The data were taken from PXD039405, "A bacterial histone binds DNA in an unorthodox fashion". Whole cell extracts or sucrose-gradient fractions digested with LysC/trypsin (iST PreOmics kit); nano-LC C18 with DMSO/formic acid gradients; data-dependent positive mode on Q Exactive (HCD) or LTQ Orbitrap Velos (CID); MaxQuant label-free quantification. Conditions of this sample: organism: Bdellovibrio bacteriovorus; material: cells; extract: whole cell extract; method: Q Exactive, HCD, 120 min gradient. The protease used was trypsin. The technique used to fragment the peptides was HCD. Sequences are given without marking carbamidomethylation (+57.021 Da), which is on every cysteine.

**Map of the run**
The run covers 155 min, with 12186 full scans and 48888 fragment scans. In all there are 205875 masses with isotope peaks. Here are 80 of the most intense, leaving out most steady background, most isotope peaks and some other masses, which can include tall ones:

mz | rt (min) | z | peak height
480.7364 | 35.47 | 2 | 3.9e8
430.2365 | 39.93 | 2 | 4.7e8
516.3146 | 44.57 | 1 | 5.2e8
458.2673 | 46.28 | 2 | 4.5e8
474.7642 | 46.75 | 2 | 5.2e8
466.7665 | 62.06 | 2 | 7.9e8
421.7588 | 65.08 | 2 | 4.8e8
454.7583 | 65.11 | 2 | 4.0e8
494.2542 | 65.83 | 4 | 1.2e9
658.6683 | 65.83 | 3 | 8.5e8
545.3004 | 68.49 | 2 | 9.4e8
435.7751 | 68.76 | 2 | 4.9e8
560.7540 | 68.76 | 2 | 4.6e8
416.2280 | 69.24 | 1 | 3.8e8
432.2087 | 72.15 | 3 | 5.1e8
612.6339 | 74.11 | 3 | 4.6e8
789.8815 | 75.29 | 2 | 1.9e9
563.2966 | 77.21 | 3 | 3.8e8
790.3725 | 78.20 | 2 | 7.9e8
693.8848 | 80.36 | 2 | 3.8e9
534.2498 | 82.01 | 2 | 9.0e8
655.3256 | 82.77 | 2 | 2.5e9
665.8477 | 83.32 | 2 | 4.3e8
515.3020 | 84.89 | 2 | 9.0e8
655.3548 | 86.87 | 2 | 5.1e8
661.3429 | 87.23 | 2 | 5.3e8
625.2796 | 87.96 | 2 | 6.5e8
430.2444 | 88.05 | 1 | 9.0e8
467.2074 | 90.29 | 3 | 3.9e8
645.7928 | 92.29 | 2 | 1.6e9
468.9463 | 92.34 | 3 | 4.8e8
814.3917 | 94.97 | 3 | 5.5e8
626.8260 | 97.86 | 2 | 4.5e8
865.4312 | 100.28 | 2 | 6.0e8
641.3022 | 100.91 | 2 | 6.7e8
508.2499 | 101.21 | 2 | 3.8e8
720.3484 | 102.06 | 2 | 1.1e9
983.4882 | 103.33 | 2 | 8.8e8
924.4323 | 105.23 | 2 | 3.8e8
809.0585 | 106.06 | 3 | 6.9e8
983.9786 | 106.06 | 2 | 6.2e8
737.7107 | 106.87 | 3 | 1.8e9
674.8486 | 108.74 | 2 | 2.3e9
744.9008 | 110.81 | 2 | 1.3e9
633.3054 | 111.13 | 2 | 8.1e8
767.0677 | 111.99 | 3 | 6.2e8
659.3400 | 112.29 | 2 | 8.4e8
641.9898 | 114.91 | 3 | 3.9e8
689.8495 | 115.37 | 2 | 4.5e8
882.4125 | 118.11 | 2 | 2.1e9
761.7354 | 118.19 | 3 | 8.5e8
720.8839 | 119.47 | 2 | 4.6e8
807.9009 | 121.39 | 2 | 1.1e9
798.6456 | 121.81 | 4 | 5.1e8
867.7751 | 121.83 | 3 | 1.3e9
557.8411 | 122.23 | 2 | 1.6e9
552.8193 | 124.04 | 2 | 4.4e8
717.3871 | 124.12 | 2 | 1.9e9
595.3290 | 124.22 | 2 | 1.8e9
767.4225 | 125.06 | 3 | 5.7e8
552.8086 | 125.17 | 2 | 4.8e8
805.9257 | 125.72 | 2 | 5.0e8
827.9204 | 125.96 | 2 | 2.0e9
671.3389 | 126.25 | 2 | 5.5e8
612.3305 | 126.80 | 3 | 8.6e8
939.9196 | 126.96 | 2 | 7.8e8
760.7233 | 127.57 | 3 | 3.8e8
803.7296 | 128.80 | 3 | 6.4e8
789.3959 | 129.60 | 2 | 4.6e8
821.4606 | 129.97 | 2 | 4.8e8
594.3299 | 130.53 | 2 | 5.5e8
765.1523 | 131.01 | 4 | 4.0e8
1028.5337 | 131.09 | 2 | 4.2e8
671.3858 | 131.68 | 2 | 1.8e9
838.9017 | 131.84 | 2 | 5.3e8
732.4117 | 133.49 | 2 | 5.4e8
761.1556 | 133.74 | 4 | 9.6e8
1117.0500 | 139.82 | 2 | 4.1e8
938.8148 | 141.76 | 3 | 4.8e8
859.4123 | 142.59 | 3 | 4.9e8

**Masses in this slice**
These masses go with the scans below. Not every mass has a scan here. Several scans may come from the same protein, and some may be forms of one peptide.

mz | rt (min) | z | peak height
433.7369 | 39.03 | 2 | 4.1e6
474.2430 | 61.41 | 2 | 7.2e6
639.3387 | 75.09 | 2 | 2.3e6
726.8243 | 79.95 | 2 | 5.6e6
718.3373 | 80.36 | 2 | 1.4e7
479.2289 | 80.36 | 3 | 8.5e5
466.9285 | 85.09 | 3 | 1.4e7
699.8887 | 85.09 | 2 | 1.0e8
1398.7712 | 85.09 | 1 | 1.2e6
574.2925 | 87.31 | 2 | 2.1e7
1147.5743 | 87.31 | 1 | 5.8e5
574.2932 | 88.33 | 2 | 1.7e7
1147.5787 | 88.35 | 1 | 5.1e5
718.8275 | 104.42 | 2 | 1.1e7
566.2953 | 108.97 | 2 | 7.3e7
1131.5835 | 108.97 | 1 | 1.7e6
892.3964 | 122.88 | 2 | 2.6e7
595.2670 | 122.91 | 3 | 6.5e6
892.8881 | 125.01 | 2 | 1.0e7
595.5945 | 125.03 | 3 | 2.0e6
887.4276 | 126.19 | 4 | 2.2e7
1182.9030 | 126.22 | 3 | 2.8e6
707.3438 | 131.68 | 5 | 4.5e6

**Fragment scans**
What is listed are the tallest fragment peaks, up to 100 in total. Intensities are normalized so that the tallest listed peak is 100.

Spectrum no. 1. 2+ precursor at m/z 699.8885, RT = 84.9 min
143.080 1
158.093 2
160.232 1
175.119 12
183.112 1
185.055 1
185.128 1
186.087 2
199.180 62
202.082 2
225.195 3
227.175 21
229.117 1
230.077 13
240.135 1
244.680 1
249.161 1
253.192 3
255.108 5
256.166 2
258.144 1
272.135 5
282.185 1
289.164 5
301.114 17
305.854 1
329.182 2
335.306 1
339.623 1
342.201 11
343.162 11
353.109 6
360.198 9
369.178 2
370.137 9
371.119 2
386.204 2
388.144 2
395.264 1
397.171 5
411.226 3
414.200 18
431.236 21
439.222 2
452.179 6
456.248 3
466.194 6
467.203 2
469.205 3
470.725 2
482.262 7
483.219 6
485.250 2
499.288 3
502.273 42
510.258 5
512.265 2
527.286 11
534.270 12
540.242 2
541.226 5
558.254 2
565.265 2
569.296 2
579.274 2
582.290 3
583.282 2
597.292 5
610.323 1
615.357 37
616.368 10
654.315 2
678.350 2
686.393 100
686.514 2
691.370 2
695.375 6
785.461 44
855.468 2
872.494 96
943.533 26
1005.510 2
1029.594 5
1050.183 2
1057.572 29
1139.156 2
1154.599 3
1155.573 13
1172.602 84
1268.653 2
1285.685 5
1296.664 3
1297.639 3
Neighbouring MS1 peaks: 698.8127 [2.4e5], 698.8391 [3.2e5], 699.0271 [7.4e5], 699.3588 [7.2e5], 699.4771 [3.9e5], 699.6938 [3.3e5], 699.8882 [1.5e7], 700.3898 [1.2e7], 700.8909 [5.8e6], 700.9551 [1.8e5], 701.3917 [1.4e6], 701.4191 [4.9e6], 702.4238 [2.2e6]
Sequence: IIDNASVAIAAANR (firm)
Identified fragments:
143.080  internal AA
158.093  y1-NH3
175.119  y1
185.128  internal AI
186.087  internal NA
199.180  a2
202.082  internal DN-CO
227.175  b2
229.117  internal ID
230.077  internal DN
240.135  internal ASV-H2O
256.166  internal AIA
258.144  internal ASV
272.135  y2-NH3
289.164  y2
301.114  internal DNA
329.182  internal ASVA
342.201  b3
343.162  internal IDN
360.198  y3
388.144  internal DNAS
414.200  internal IDNA
431.236  y4
439.222  b4-NH3
456.248  b4
485.250  y5-NH3
499.288  a5
502.273  y5
510.258  b5-NH3
527.286  b5
597.292  b6-NH3
615.357  y6
686.393  y7
691.370  parent-NH3 2+
695.375  b7-H2O
785.461  y8
855.468  y9-NH3
872.494  y9
943.533  y10
1057.572  y11
1154.599  y12-H2O
1155.573  y12-NH3
1172.602  y12
1268.653  y13-NH3
1285.685  y13

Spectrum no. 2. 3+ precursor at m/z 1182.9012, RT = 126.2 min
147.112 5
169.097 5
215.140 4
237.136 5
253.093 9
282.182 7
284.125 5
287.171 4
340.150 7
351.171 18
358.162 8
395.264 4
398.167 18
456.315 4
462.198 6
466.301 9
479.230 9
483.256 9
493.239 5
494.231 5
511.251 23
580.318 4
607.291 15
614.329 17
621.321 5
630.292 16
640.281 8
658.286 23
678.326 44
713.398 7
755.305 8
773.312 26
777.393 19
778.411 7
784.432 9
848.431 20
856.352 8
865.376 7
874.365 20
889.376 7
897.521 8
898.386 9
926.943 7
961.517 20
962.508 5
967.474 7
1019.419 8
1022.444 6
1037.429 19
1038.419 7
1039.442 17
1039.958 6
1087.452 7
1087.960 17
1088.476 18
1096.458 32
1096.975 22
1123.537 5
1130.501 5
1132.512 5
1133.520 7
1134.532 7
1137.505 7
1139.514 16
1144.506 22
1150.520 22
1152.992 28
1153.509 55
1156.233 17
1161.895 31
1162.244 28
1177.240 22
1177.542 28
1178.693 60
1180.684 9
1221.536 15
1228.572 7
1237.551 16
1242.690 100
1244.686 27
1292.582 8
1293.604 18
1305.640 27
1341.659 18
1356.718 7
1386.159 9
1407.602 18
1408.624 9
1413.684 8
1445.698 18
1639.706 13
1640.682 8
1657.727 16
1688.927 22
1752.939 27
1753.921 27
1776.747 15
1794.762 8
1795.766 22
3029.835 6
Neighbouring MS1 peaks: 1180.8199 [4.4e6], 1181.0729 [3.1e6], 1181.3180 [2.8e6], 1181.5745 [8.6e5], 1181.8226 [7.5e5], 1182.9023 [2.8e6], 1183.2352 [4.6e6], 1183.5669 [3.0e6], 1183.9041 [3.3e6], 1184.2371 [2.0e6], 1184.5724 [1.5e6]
Sequence: ELDYHDTYLAADYSHPADNIPAILAVAQQM(+15.99)GK (firm)
Identified fragments:
147.112  y1
169.097  internal PA
215.140  a2
253.093  internal HD
282.182  internal IPA
284.125  internal PAD
287.171  y3-CH4SO
340.150  b3-H2O
351.171  y3
358.162  b3
395.264  internal IPAI
398.167  internal PADN
462.198  y4-NH3
466.301  internal PAILA
479.230  y4
511.251  internal PADNI
607.291  y5
614.329  y6-CH4SO
630.292  a5
640.281  b5-H2O
658.286  b5
678.326  y6
713.398  y7-CH4SO
755.305  b6-H2O
773.312  b6
777.393  y7
784.432  y8-CH4SO
848.431  y8
856.352  b7-H2O
874.365  b7
897.521  y9-CH4SO
961.517  y9
1019.419  b8-H2O
1037.429  b8
1039.442  b18 2+
1087.452  b19-H2O 2+
1087.960  b19-NH3 2+
1096.458  b19 2+
1132.512  b9-H2O
1133.520  b9-H2O 13C
1134.532  b9-H2O 13C2
1144.506  b20-NH3 2+
1150.520  b9
1177.240  parent-NH3 3+
1178.693  y12-CH4SO
1221.536  b10
1242.690  y12
1292.582  b11
1293.604  b23 2+
1407.602  b12
1639.706  b14-H2O
1688.927  y17-CH4SO
1752.939  y17
1776.747  b15-H2O
1794.762  b15

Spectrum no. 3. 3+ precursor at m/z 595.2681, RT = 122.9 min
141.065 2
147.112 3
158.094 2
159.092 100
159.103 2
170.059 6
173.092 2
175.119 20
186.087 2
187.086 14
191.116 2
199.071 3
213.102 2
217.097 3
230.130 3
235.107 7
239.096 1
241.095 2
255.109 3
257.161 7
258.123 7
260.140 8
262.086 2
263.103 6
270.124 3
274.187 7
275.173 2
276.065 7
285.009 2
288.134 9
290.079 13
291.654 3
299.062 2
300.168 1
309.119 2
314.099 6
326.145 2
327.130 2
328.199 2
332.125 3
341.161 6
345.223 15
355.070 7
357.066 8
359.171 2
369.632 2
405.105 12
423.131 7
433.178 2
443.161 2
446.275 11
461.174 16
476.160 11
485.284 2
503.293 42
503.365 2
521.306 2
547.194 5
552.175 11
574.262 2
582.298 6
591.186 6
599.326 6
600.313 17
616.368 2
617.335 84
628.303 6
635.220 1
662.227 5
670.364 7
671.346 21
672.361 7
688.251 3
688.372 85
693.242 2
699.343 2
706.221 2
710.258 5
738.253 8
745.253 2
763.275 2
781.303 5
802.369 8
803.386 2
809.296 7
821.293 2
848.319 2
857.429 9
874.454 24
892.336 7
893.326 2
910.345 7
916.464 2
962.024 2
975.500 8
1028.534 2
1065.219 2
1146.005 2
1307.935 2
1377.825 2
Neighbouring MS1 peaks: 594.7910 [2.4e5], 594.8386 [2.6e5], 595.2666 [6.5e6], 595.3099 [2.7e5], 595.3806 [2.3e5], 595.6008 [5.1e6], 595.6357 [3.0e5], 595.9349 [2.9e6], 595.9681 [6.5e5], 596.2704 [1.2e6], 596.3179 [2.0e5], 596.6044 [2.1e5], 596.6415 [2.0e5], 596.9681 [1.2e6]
Sequence: FDCEWATWANGTAVR (firm)
Identified fragments:
158.094  y1-NH3
159.092  imm W
173.092  internal AT
175.119  y1
186.087  internal AN
230.130  internal WA-CO
235.107  a2
257.161  y2-NH3
258.123  internal WA
260.140  internal TW-CO
262.086  internal CE-CO
263.103  b2
270.124  internal TW-H2O
274.187  y2
276.065  internal DC
288.134  internal TW
290.079  internal CE
300.168  y6-H2O 2+
328.199  y3-NH3
341.161  internal WAT-H2O
345.223  y3
359.171  internal WAT
405.105  internal DCE
423.131  b3
446.275  y4
476.160  internal CEW
485.284  y5-H2O
503.293  y5
547.194  internal CEWA
552.175  b4
591.186  internal DCEW
599.326  y6-H2O
600.313  y6-NH3
617.335  y6
670.364  y7-H2O
671.346  y7-NH3
688.372  y7
710.258  a5
738.253  b5
809.296  b6
857.429  y8-NH3
874.454  y8
892.336  b7-H2O
910.345  b7
975.500  y9
1028.534  y10-H2O

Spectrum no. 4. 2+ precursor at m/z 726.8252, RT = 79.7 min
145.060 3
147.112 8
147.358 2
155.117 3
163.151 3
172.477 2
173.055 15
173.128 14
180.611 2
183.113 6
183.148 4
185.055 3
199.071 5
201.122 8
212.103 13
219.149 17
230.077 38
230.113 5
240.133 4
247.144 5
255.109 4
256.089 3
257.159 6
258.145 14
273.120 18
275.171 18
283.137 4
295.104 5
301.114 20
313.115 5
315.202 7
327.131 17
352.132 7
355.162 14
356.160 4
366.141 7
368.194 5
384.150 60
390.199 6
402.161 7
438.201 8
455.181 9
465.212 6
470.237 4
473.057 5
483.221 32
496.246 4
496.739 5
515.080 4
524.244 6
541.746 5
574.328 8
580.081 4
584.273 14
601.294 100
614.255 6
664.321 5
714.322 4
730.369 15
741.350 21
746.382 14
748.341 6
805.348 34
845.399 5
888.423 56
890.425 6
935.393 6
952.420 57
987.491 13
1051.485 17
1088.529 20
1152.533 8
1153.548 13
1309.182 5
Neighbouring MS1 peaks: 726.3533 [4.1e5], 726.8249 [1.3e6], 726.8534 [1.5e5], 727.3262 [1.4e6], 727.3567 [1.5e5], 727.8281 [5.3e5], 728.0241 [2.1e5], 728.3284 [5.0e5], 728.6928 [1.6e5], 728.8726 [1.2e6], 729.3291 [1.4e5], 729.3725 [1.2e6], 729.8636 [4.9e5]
Sequence: N(+0.98)GGATVFGM(+15.99)PNDQK (firm)
Identified fragments:
145.060  a2
147.112  y1
173.055  b2
173.128  internal TV-CO
183.113  internal TV-H2O
201.122  internal TV
212.103  internal PN
219.149  internal VF-CO
230.077  b3
230.113  internal GAT
247.144  internal VF
257.159  y2-H2O
258.145  y2-NH3
273.120  a4
275.171  y2
301.114  b4
327.131  internal PND
352.132  internal FGM(+15.99)
384.150  b5-H2O
390.199  y3
402.161  b5
483.221  b6-H2O
601.294  y5
741.350  y7-CH4SO
805.348  y7
888.423  y8-CH4SO
935.393  y8-NH3
952.420  y8
987.491  y9-CH4SO
1051.485  y9
1088.529  y10-CH4SO
1152.533  y10

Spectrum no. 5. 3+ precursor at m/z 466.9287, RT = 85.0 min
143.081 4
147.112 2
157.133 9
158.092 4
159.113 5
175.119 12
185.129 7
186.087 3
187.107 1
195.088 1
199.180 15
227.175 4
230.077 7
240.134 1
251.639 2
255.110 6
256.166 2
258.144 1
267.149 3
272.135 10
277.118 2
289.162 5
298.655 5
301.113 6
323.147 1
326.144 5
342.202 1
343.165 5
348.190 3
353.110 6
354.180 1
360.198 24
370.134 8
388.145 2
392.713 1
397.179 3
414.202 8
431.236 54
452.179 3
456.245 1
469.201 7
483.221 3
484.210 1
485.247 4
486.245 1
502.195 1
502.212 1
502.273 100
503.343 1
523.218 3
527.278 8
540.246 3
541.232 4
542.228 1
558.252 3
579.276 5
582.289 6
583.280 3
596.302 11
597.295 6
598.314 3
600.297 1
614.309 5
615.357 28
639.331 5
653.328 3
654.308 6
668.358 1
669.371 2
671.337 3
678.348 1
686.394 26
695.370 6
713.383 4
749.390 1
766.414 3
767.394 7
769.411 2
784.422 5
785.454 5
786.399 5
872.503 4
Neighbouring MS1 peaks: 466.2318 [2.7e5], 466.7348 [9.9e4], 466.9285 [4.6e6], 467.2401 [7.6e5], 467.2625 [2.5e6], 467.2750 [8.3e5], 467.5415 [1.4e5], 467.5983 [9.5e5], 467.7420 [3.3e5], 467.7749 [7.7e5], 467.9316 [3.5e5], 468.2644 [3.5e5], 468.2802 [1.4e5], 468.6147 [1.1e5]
Same neutral mass as scan 1, at another charge and at about the same time. Recurring here: that scan's b5, y1, y2, y3, y4, y5, y6 and y7.
Sequence: IIDNASVAIAAANR (firm)
Identified fragments:
143.081  internal AA
157.133  internal AI-CO
158.092  y1-NH3
159.113  internal SV-CO
175.119  y1
185.129  internal AI
186.087  internal NA
187.107  internal SV
199.180  a2
227.175  b2
230.077  internal DN
240.134  internal ASV-H2O
251.639  y5 2+
256.166  internal AIA
258.144  internal ASV
272.135  y2-NH3
289.162  y2
301.113  internal DNA
342.202  b3
360.198  y3
388.145  internal DNAS
431.236  y4
456.245  b4
485.247  y5-NH3
502.273  y5
527.278  b5
596.302  b6-H2O
614.309  b6
615.357  y6
669.371  y7-NH3
686.394  y7
695.370  b7-H2O
713.383  b7
766.414  b8-H2O
767.394  b8-NH3
784.422  b8

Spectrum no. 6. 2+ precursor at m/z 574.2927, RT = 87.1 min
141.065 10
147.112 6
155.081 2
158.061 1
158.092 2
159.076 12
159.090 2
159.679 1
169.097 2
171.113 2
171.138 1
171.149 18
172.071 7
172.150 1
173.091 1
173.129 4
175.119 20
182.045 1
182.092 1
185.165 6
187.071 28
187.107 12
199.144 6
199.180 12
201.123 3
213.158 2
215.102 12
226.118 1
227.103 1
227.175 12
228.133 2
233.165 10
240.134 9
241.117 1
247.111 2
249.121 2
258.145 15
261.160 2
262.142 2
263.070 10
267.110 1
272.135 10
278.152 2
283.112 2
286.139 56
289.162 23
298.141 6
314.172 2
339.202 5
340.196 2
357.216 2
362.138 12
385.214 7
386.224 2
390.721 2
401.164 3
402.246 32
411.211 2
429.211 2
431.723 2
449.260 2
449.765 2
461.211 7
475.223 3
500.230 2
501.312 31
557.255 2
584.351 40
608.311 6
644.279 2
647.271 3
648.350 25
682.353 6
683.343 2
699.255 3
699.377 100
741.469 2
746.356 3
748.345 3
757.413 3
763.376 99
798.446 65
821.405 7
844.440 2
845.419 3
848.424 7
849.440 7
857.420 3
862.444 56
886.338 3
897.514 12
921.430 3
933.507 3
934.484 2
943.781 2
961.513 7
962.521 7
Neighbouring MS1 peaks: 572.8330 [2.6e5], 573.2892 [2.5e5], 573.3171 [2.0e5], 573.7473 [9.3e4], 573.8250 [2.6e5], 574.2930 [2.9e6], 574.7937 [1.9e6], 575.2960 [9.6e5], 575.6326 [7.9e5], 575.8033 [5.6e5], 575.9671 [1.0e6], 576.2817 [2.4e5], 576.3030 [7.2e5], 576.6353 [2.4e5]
Sequence: ADVVDM(+15.99)VINR (firm)
Identified fragments:
158.092  y1-NH3
159.076  a2
171.149  internal VV-CO
172.150  internal VV-CO 13C
175.119  y1
185.165  internal VI-CO
187.071  b2
187.107  internal DV-CO
199.144  internal VV
213.158  internal VI
215.102  internal DV
228.133  internal IN
247.111  internal M(+15.99)V
258.145  a3
263.070  internal DM(+15.99)
272.135  y2-NH3
286.139  b3
289.162  y2
314.172  internal DVV
362.138  internal VDM(+15.99)
402.246  y3
431.723  y7 2+
475.223  internal DM(+15.99)VI
500.230  b5
501.312  y4
584.351  y5-CH4SO
647.271  b6
648.350  y5
699.377  y6-CH4SO
746.356  y6-NH3
763.376  y6
798.446  y7-CH4SO
844.440  y7-H2O
845.419  y7-NH3
862.444  y7
897.514  y8-CH4SO
961.513  y8
962.521  y8 13C

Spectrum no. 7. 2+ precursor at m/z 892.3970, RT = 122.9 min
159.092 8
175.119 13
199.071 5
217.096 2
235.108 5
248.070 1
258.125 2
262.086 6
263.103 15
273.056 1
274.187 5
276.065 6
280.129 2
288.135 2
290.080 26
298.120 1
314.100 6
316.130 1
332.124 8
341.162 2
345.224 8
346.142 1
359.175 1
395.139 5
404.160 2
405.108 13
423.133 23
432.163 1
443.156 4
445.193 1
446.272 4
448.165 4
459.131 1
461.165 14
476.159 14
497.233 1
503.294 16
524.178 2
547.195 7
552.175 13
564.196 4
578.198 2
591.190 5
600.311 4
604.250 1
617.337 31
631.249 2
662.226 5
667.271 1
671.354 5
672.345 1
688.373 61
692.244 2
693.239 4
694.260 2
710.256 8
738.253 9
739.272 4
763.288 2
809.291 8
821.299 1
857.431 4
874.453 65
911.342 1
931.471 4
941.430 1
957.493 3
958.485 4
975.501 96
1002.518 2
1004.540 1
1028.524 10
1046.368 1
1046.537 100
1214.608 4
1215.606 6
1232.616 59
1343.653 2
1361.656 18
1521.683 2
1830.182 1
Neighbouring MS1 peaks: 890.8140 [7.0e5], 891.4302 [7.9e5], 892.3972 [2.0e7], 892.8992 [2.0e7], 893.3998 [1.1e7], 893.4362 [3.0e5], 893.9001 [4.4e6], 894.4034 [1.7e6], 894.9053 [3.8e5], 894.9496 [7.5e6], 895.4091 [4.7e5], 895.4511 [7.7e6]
The same neutral mass as scan 3, in a different charge state and at about the same time. Shared peaks include scan 3's y2, y3, y4, y5, y6, y7, y8 and y9.
Sequence: FDCEWATWANGTAVR (firm)
Identified fragments:
159.092  imm W
175.119  y1
235.108  a2
248.070  internal DC-CO
258.125  internal WA
262.086  internal CE-CO
263.103  b2
274.187  y2
276.065  internal DC
288.135  internal TW
290.080  internal CE
298.120  internal EW-H2O
316.130  internal EW
345.224  y3
395.139  a3
405.108  internal DCE
423.133  b3
446.272  y4
476.159  internal CEW
503.294  y5
524.178  a4
547.195  internal CEWA
552.175  b4
591.190  internal DCEW
600.311  y6-NH3
617.337  y6
671.354  y7-NH3
688.373  y7
710.256  a5
738.253  b5
809.291  b6
857.431  y8-NH3
874.453  y8
957.493  y9-H2O
975.501  y9
1028.524  y10-H2O
1046.537  y10
1214.608  y11-H2O
1215.606  y11-H2O 13C
1232.616  y11
1343.653  y12-H2O
1361.656  y12
1521.683  y13

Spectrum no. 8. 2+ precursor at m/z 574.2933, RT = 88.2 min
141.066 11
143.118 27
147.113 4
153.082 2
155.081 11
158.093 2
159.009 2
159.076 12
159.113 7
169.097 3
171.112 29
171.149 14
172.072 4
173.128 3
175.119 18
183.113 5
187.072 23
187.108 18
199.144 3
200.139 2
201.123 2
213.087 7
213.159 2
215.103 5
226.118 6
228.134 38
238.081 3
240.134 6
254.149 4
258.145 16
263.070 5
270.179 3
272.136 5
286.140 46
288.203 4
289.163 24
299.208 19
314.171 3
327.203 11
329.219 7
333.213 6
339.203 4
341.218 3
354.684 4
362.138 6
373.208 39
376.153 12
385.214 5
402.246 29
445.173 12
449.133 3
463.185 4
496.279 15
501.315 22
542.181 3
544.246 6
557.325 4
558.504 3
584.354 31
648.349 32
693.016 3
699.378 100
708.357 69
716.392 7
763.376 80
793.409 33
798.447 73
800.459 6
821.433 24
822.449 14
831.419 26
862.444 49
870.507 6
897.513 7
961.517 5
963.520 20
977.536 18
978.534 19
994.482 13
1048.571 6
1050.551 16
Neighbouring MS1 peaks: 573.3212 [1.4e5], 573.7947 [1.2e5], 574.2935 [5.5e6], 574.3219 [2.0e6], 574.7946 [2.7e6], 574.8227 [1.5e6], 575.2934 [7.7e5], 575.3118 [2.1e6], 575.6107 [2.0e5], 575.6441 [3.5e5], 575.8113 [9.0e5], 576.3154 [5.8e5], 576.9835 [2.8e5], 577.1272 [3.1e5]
Same precursor as scan 6. The peaks in common include that scan's y1, y2, y3, y4, y5, y6, y7 and y8.
Sequence: ADVVDM(+15.99)VINR (firm)
Identified fragments:
158.093  y1-NH3
159.076  a2
175.119  y1
187.072  b2
258.145  a3
272.136  y2-NH3
286.140  b3
289.163  y2
314.171  internal DVV
327.203  internal VIN
362.138  internal VDM(+15.99)
402.246  y3
501.315  y4
584.354  y5-CH4SO
648.349  y5
699.378  y6-CH4SO
763.376  y6
798.447  y7-CH4SO
862.444  y7
897.513  y8-CH4SO
961.517  y8

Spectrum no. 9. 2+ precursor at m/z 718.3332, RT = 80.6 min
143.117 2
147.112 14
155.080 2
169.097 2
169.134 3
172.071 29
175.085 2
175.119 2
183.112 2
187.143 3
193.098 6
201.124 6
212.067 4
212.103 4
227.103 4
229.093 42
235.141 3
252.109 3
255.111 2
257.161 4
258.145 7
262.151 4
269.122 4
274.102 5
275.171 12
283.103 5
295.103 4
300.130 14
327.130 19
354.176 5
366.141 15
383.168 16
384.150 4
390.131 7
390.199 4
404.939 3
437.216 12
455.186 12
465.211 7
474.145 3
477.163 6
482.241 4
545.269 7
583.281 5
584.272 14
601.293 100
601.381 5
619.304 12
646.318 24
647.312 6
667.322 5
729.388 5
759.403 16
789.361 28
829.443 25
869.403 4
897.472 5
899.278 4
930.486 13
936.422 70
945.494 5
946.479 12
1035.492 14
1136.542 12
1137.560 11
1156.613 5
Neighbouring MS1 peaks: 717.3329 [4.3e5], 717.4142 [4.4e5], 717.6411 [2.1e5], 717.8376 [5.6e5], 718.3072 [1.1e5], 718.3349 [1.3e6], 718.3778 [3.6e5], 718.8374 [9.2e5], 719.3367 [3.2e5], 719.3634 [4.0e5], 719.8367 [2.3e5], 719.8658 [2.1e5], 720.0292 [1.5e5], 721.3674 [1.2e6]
Against scan 4, this peptide measures about 16.98 Da lighter. Shared peaks include scan 4's y1, y2, y3 and y5.
Sequence: NGGATVFGMPNDQK (firm)
Identified fragments:
147.112  y1
172.071  b2
183.112  internal TV-H2O
201.124  internal TV
212.067  b3-NH3
212.103  internal PN
229.093  b3
257.161  y2-H2O
258.145  y2-NH3
275.171  y2
283.103  b4-NH3
300.130  b4
327.130  internal PND
383.168  b5-H2O
384.150  b5-NH3
390.199  y3
455.186  internal PNDQ
482.241  b6-H2O
583.281  y5-H2O
584.272  y5-NH3
601.293  y5
647.312  b7
789.361  y7
936.422  y8
1035.492  y9
1136.542  y10

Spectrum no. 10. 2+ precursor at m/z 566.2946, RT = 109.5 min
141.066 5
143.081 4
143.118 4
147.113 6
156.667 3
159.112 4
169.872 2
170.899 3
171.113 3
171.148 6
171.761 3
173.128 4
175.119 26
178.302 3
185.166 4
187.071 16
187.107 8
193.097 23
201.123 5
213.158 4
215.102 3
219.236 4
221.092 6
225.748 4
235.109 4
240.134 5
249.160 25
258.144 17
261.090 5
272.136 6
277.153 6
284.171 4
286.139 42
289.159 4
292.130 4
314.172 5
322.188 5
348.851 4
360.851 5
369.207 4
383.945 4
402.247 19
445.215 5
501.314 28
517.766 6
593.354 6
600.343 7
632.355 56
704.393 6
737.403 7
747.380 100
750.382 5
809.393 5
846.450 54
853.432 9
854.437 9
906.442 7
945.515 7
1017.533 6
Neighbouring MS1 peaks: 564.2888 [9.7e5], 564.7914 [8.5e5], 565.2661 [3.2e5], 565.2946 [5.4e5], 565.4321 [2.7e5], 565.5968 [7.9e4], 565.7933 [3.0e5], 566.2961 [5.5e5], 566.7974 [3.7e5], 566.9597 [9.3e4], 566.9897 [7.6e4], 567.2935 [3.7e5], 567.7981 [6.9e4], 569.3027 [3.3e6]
Compared with scan 6, this peptide measures about 16.00 Da lighter. The peaks in common include that scan's b2, b3, y1, y2, y3 and y4. Shifted by that mass: scan 6's y5 to 632.355, y6 to 747.380, y7 to 846.450, y8 to 945.515.
Sequence: ADVVDMVINR (firm)
Identified fragments:
175.119  y1
185.166  internal VI-CO
187.071  b2
187.107  internal DV-CO
213.158  internal VI
215.102  internal DV
258.144  a3
272.136  y2-NH3
286.139  b3
289.159  y2
314.172  internal DVV
402.247  y3
501.314  y4
632.355  y5
747.380  y6
846.450  y7
945.515  y8

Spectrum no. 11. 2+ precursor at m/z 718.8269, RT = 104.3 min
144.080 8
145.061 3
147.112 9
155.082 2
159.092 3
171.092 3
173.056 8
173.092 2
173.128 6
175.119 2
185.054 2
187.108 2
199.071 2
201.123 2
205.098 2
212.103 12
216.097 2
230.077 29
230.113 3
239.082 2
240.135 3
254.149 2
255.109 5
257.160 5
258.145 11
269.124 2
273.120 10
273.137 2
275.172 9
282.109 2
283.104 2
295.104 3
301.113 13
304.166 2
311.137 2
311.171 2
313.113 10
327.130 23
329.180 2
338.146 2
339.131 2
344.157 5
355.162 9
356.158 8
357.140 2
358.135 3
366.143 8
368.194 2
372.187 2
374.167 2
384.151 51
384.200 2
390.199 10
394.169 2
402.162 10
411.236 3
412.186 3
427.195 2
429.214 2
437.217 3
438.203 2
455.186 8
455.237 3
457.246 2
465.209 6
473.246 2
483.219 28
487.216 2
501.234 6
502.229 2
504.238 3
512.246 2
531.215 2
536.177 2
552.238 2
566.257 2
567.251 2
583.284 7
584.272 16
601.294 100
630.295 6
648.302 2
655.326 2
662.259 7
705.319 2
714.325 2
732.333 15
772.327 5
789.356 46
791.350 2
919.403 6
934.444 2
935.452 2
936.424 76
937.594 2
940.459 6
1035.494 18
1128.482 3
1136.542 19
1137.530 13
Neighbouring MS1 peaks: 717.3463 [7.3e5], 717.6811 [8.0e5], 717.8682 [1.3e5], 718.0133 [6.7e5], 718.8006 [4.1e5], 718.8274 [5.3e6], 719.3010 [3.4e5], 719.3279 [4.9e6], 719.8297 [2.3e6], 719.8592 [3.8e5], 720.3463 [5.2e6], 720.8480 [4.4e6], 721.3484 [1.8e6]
Compared with scan 9, the neutral mass is about 0.99 Da heavier. Recurring here: scan 9's y1, y2, y3, y5, y7, y8, y9 and y10. Moved by the same mass: that scan's b2 to 173.056, b3 to 230.077, b4 to 301.113, b7 to 648.302.
Sequence: N(+0.98)GGATVFGMPNDQK (firm)
Identified fragments:
145.061  a2
147.112  y1
155.082  internal AT-H2O
173.056  b2
173.092  internal AT
173.128  internal TV-CO
201.123  internal TV
205.098  internal FG
212.103  internal PN
230.077  b3
230.113  internal GAT
257.160  y2-H2O
258.145  y2-NH3
273.120  a4
275.172  y2
283.104  b4-H2O
301.113  b4
304.166  internal VFG
327.130  internal PND
329.180  internal GATV
358.135  internal NDQ
372.187  y3-H2O
374.167  a5
384.151  b5-H2O
390.199  y3
402.162  b5
455.186  internal PNDQ
483.219  b6-H2O
487.216  y4-NH3
501.234  b6
504.238  y4
583.284  y5-H2O
584.272  y5-NH3
601.294  y5
630.295  b7-H2O
648.302  b7
705.319  b8
714.325  y6-H2O
732.333  y6
772.327  y7-NH3
789.356  y7
919.403  y8-NH3
936.424  y8
1035.494  y9
1136.542  y10

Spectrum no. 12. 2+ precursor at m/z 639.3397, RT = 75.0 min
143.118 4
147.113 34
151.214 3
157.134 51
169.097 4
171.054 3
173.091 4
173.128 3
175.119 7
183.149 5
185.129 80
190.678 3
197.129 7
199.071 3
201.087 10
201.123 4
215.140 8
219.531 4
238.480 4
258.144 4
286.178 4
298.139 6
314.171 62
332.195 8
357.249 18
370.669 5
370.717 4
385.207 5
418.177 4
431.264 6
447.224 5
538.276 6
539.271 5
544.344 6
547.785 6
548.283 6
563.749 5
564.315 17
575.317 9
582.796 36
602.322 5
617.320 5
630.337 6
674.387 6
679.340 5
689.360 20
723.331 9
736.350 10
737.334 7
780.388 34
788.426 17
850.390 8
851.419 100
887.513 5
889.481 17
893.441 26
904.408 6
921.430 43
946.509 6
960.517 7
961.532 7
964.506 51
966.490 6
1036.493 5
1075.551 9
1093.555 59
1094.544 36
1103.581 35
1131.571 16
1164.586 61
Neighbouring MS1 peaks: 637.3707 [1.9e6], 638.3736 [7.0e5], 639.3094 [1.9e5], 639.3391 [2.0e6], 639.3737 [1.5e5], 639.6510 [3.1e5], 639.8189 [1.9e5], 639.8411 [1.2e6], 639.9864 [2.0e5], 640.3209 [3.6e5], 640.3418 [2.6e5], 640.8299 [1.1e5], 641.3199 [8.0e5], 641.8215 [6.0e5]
Sequence: IAEIATDNAPIK, carrying a sodium ion in place of a proton (+21.982 Da) at an undetermined site (good)
Identified fragments:
147.113  y1
157.134  a2
169.097  internal AP
173.091  internal AT
185.129  b2
201.087  internal AE
286.178  a3
314.171  b3
357.249  y3
385.207  internal AEIA
538.276  y10-H2O 2+
582.796  y11 2+
630.337  parent-H2O 2+
679.340  y6
736.350  b7
780.388  y7
850.390  b8
851.419  y8
904.408  b9-NH3
921.430  b9
964.506  y9
1093.555  y10
1131.571  b11
1164.586  y11

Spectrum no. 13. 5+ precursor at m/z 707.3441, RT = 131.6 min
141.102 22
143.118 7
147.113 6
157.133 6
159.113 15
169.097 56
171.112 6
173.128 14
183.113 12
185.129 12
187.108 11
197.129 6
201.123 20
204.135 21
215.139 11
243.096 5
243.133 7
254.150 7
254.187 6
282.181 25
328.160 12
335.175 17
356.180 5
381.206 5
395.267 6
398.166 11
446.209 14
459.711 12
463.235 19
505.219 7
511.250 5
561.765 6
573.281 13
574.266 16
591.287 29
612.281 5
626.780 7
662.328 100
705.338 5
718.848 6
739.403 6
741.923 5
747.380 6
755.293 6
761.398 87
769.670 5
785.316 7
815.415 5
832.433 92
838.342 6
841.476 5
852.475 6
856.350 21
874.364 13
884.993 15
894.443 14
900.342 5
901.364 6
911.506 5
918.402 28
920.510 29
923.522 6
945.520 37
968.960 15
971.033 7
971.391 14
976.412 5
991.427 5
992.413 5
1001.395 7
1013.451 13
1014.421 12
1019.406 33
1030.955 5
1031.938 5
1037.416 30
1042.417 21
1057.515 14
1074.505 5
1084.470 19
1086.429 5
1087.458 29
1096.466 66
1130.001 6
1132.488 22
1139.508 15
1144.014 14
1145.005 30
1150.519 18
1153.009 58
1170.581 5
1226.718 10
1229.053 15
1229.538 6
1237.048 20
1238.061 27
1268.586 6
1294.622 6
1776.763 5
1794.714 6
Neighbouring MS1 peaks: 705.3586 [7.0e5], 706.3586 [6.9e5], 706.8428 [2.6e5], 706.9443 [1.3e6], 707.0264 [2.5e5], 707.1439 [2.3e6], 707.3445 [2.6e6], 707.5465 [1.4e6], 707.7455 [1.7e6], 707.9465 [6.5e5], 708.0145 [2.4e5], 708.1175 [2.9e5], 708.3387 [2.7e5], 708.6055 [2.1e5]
Sequence: ELDYHDTYLAADYSHPADNIPAILAVAQQMGK as its M+2 isotope (firm)
Identified fragments:
141.102  internal PA-CO
143.118  internal AV-CO
147.113  y1
157.133  internal LA-CO
169.097  internal PA
171.112  internal AV
185.129  internal LA
187.108  y2-NH3
204.135  y2
215.139  a2
243.133  b2
282.181  internal IPA
328.160  internal AQQ
335.175  y3
381.206  y7 2+
395.267  internal IPAI
398.166  internal PADN
446.209  y4-NH3
463.235  y4
511.250  internal PADNI
574.266  y5-NH3
591.287  y5
662.328  y6
755.293  b6-H2O
761.398  y7
815.415  y8-NH3
832.433  y8
856.350  b7-H2O
874.364  b7
945.520  y9
1019.406  b8-H2O
1037.416  b8
1087.458  b19-H2O 2+
1096.466  b19 2+
1132.488  b9-H2O
1144.014  b20-H2O 2+
1150.519  b9
1153.009  b20 2+
1237.048  b22 2+
1776.763  b15-H2O

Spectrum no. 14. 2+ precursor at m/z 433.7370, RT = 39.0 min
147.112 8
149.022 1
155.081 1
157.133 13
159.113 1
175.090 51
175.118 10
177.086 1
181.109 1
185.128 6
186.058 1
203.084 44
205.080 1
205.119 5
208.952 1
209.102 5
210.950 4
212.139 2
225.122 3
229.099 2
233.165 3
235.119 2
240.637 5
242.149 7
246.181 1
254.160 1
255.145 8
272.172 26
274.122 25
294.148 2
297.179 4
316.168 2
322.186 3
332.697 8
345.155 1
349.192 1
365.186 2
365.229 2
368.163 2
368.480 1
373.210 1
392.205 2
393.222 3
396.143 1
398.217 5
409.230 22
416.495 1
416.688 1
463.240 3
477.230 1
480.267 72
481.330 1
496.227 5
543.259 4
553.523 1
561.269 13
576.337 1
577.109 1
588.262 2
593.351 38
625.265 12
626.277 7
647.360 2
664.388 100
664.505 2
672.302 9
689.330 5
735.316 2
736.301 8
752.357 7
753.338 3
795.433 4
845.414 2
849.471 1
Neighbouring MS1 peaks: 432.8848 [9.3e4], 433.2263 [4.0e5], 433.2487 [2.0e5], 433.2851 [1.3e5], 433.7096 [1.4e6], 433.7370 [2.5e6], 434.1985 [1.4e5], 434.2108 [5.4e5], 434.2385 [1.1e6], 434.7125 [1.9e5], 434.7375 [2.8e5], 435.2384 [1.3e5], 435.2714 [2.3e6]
Sequence: AMAIAHPR (tentative); AMALAHPR (tentative)
The sequence fits with Ile and with Leu.
Identified fragments, taking the likeliest candidate:
157.133  internal AI-CO
175.090  a2
175.118  y1
181.109  internal AH-CO
185.128  internal AI
203.084  b2
209.102  internal AH
235.119  internal HP
240.637  y4 2+
254.160  y2-H2O
255.145  y2-NH3
272.172  y2
274.122  b3
297.179  y5 2+
316.168  internal MAI
322.186  internal IAH
332.697  y6 2+
392.205  y3-NH3
393.222  internal AIAH
398.217  y7 2+
409.230  y3
463.240  y4-NH3
480.267  y4
593.351  y5
647.360  y6-NH3
664.388  y6
795.433  y7

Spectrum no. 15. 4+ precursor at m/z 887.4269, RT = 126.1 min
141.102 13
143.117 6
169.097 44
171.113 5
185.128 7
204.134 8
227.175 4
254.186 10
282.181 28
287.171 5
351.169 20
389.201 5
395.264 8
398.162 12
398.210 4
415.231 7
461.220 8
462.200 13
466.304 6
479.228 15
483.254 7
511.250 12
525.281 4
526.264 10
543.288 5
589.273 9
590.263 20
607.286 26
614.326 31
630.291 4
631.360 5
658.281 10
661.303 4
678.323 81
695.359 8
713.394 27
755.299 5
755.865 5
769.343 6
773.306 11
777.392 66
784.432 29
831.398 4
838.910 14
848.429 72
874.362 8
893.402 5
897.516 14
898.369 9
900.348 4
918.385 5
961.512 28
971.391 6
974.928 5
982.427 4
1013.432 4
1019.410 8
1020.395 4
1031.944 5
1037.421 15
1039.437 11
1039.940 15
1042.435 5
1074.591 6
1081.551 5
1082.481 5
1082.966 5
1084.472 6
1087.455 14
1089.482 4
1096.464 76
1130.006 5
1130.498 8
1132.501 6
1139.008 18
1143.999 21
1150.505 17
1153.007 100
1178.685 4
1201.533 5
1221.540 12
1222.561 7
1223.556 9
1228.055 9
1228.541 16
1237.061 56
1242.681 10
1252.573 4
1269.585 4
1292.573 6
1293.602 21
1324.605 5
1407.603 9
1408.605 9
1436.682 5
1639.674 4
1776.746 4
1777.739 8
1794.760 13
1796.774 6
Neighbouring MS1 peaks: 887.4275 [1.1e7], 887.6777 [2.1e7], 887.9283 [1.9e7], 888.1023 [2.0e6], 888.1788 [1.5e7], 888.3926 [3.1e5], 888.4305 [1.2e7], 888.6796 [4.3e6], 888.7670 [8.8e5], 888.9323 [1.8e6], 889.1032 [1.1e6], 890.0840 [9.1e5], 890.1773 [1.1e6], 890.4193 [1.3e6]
The same neutral mass as scan 2, in a different charge state and at about the same time. Shared peaks include scan 2's y3, y4, y5, y6, y7, y8, y9 and y12.
Sequence: ELDYHDTYLAADYSHPADNIPAILAVAQQM(+15.99)GK (firm)
Identified fragments:
141.102  internal PA-CO
143.117  internal AV-CO
169.097  internal PA
171.113  internal AV
185.128  internal LA
204.134  y2
227.175  internal IL
282.181  internal IPA
287.171  y3-CH4SO
351.169  y3
389.201  y7 2+
395.264  internal IPAI
415.231  y4-CH4SO
461.220  y4-H2O
462.200  y4-NH3
466.304  internal PAILA
479.228  y4
511.250  internal PADNI
543.288  y5-CH4SO
590.263  y5-NH3
607.286  y5
614.326  y6-CH4SO
630.291  a5
658.281  b5
661.303  y6-NH3
678.323  y6
713.394  y7-CH4SO
755.299  b6-H2O
773.306  b6
777.392  y7
784.432  y8-CH4SO
831.398  y8-NH3
848.429  y8
874.362  b7
897.516  y9-CH4SO
961.512  y9
1019.410  b8-H2O
1037.421  b8
1039.437  b18 2+
1039.940  b18 2+ 13C
1074.591  y10
1087.455  b19-H2O 2+
1096.464  b19 2+
1132.501  b9-H2O
1143.999  b20-H2O 2+
1150.505  b9
1153.007  b20 2+
1178.685  y12-CH4SO
1201.533  b21 2+
1221.540  b10
1228.055  b22-H2O 2+
1228.541  b22-NH3 2+
1237.061  b22 2+
1242.681  y12
1292.573  b11
1293.602  b23 2+
1407.603  b12
1408.605  b12 13C
1436.682  y27-NH3 2+
1776.746  b15-H2O
1777.739  b15-H2O 13C
1794.760  b15

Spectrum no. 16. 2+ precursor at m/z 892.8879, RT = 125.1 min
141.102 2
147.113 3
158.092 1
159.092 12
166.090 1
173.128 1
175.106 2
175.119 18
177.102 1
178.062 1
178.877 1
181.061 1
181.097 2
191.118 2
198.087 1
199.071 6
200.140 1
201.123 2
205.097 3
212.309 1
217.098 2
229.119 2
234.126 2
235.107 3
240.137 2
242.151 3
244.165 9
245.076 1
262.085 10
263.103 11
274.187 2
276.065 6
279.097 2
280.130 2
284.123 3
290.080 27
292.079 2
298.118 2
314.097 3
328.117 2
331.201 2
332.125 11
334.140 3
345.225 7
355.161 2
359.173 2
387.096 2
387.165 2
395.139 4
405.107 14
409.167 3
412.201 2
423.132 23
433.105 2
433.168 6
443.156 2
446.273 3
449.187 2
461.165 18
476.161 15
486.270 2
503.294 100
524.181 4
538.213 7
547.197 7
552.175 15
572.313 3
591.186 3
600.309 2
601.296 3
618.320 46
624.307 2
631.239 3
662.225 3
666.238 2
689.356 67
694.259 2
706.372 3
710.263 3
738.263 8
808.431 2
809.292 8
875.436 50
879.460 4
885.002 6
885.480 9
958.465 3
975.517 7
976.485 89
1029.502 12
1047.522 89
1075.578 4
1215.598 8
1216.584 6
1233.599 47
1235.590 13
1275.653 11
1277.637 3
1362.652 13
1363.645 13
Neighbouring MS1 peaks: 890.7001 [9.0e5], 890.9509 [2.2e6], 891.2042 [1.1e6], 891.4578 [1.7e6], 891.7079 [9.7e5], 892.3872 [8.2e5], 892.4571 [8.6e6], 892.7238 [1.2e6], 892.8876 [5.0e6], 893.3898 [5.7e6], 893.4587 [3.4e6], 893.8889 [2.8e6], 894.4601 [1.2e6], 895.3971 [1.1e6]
Relative to scan 3, the neutral mass is about 0.98 Da heavier. Recurring here: scan 3's b3, b4, b6, y1, y2, y3, y4 and y5. Moved by the same mass: that scan's y6 to 618.320, y7 to 689.356, y8 to 875.436, y9 to 976.485.
Sequence: FDCEWATWAN(+0.98)GTAVR (firm)
Identified fragments:
158.092  y1-NH3
159.092  imm W
175.119  y1
235.107  a2
262.085  internal CE-CO
263.103  b2
274.187  y2
276.065  internal DC
290.080  internal CE
345.225  y3
359.173  internal WAT
387.096  internal DCE-H2O
387.165  internal EWA
395.139  a3
405.107  internal DCE
423.132  b3
446.273  y4
476.161  internal CEW
486.270  y5-NH3
503.294  y5
524.181  a4
547.197  internal CEWA
552.175  b4
591.186  internal DCEW
600.309  y6-H2O
601.296  y6-NH3
618.320  y6
689.356  y7
809.292  b6
875.436  y8
976.485  y9
1029.502  y10-H2O
1047.522  y10
1215.598  y11-H2O
1216.584  y11-NH3
1233.599  y11
1362.652  y12
1363.645  y12 13C

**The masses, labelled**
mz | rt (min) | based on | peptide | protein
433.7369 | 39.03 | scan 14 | AMAIAHPR (I or L uncertain) | 2-methylcitrate dehydratase (Q6MKA6)
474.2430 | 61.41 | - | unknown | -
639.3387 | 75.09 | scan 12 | IAEIATDNAPIK with a sodium ion in place of a proton (+21.982 Da); the site is not settled | 2-methylcitrate dehydratase (Q6MKA6)
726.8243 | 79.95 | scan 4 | N(+0.98)GGATVFGM(+15.99)PNDQK | 2-methylcitrate dehydratase (Q6MKA6)
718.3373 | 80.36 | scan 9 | NGGATVFGMPNDQK | 2-methylcitrate dehydratase (Q6MKA6)
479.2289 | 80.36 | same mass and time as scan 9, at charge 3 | NGGATVFGMPNDQK | 2-methylcitrate dehydratase (Q6MKA6)
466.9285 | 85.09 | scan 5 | IIDNASVAIAAANR | 2-methylcitrate dehydratase (Q6MKA6)
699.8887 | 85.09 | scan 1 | IIDNASVAIAAANR | 2-methylcitrate dehydratase (Q6MKA6)
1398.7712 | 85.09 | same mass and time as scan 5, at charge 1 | IIDNASVAIAAANR | 2-methylcitrate dehydratase (Q6MKA6)
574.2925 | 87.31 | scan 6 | ADVVDM(+15.99)VINR | 2-methylcitrate dehydratase (Q6MKA6)
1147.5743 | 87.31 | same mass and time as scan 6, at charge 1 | ADVVDM(+15.99)VINR | 2-methylcitrate dehydratase (Q6MKA6)
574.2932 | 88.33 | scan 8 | ADVVDM(+15.99)VINR | 2-methylcitrate dehydratase (Q6MKA6)
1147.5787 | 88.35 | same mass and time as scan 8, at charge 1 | ADVVDM(+15.99)VINR | 2-methylcitrate dehydratase (Q6MKA6)
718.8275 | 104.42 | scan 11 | N(+0.98)GGATVFGMPNDQK | 2-methylcitrate dehydratase (Q6MKA6)
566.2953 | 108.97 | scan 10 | ADVVDMVINR | 2-methylcitrate dehydratase (Q6MKA6)
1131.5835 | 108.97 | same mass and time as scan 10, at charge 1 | ADVVDMVINR | 2-methylcitrate dehydratase (Q6MKA6)
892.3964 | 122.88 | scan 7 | FDCEWATWANGTAVR | 2-methylcitrate dehydratase (Q6MKA6)
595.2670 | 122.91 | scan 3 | FDCEWATWANGTAVR | 2-methylcitrate dehydratase (Q6MKA6)
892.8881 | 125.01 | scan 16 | FDCEWATWAN(+0.98)GTAVR | 2-methylcitrate dehydratase (Q6MKA6)
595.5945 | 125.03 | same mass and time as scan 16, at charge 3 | FDCEWATWAN(+0.98)GTAVR | 2-methylcitrate dehydratase (Q6MKA6)
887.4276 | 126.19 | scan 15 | ELDYHDTYLAADYSHPADNIPAILAVAQQM(+15.99)GK | 2-methylcitrate dehydratase (Q6MKA6)
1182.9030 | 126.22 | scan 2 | ELDYHDTYLAADYSHPADNIPAILAVAQQM(+15.99)GK | 2-methylcitrate dehydratase (Q6MKA6)
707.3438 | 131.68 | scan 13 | ELDYHDTYLAADYSHPADNIPAILAVAQQMGK as its M+2 isotope | 2-methylcitrate dehydratase (Q6MKA6)

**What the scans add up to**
- Scans 1, 2, 3, 4, 5, 6, 7, 8, 9, 10, 11, 12, 13, 14, 15 and 16: 7 peptides of 2-methylcitrate dehydratase (Bd2500, Q6MKA6). These scans cover residues 25-60 and 68-136 of its 502 residues.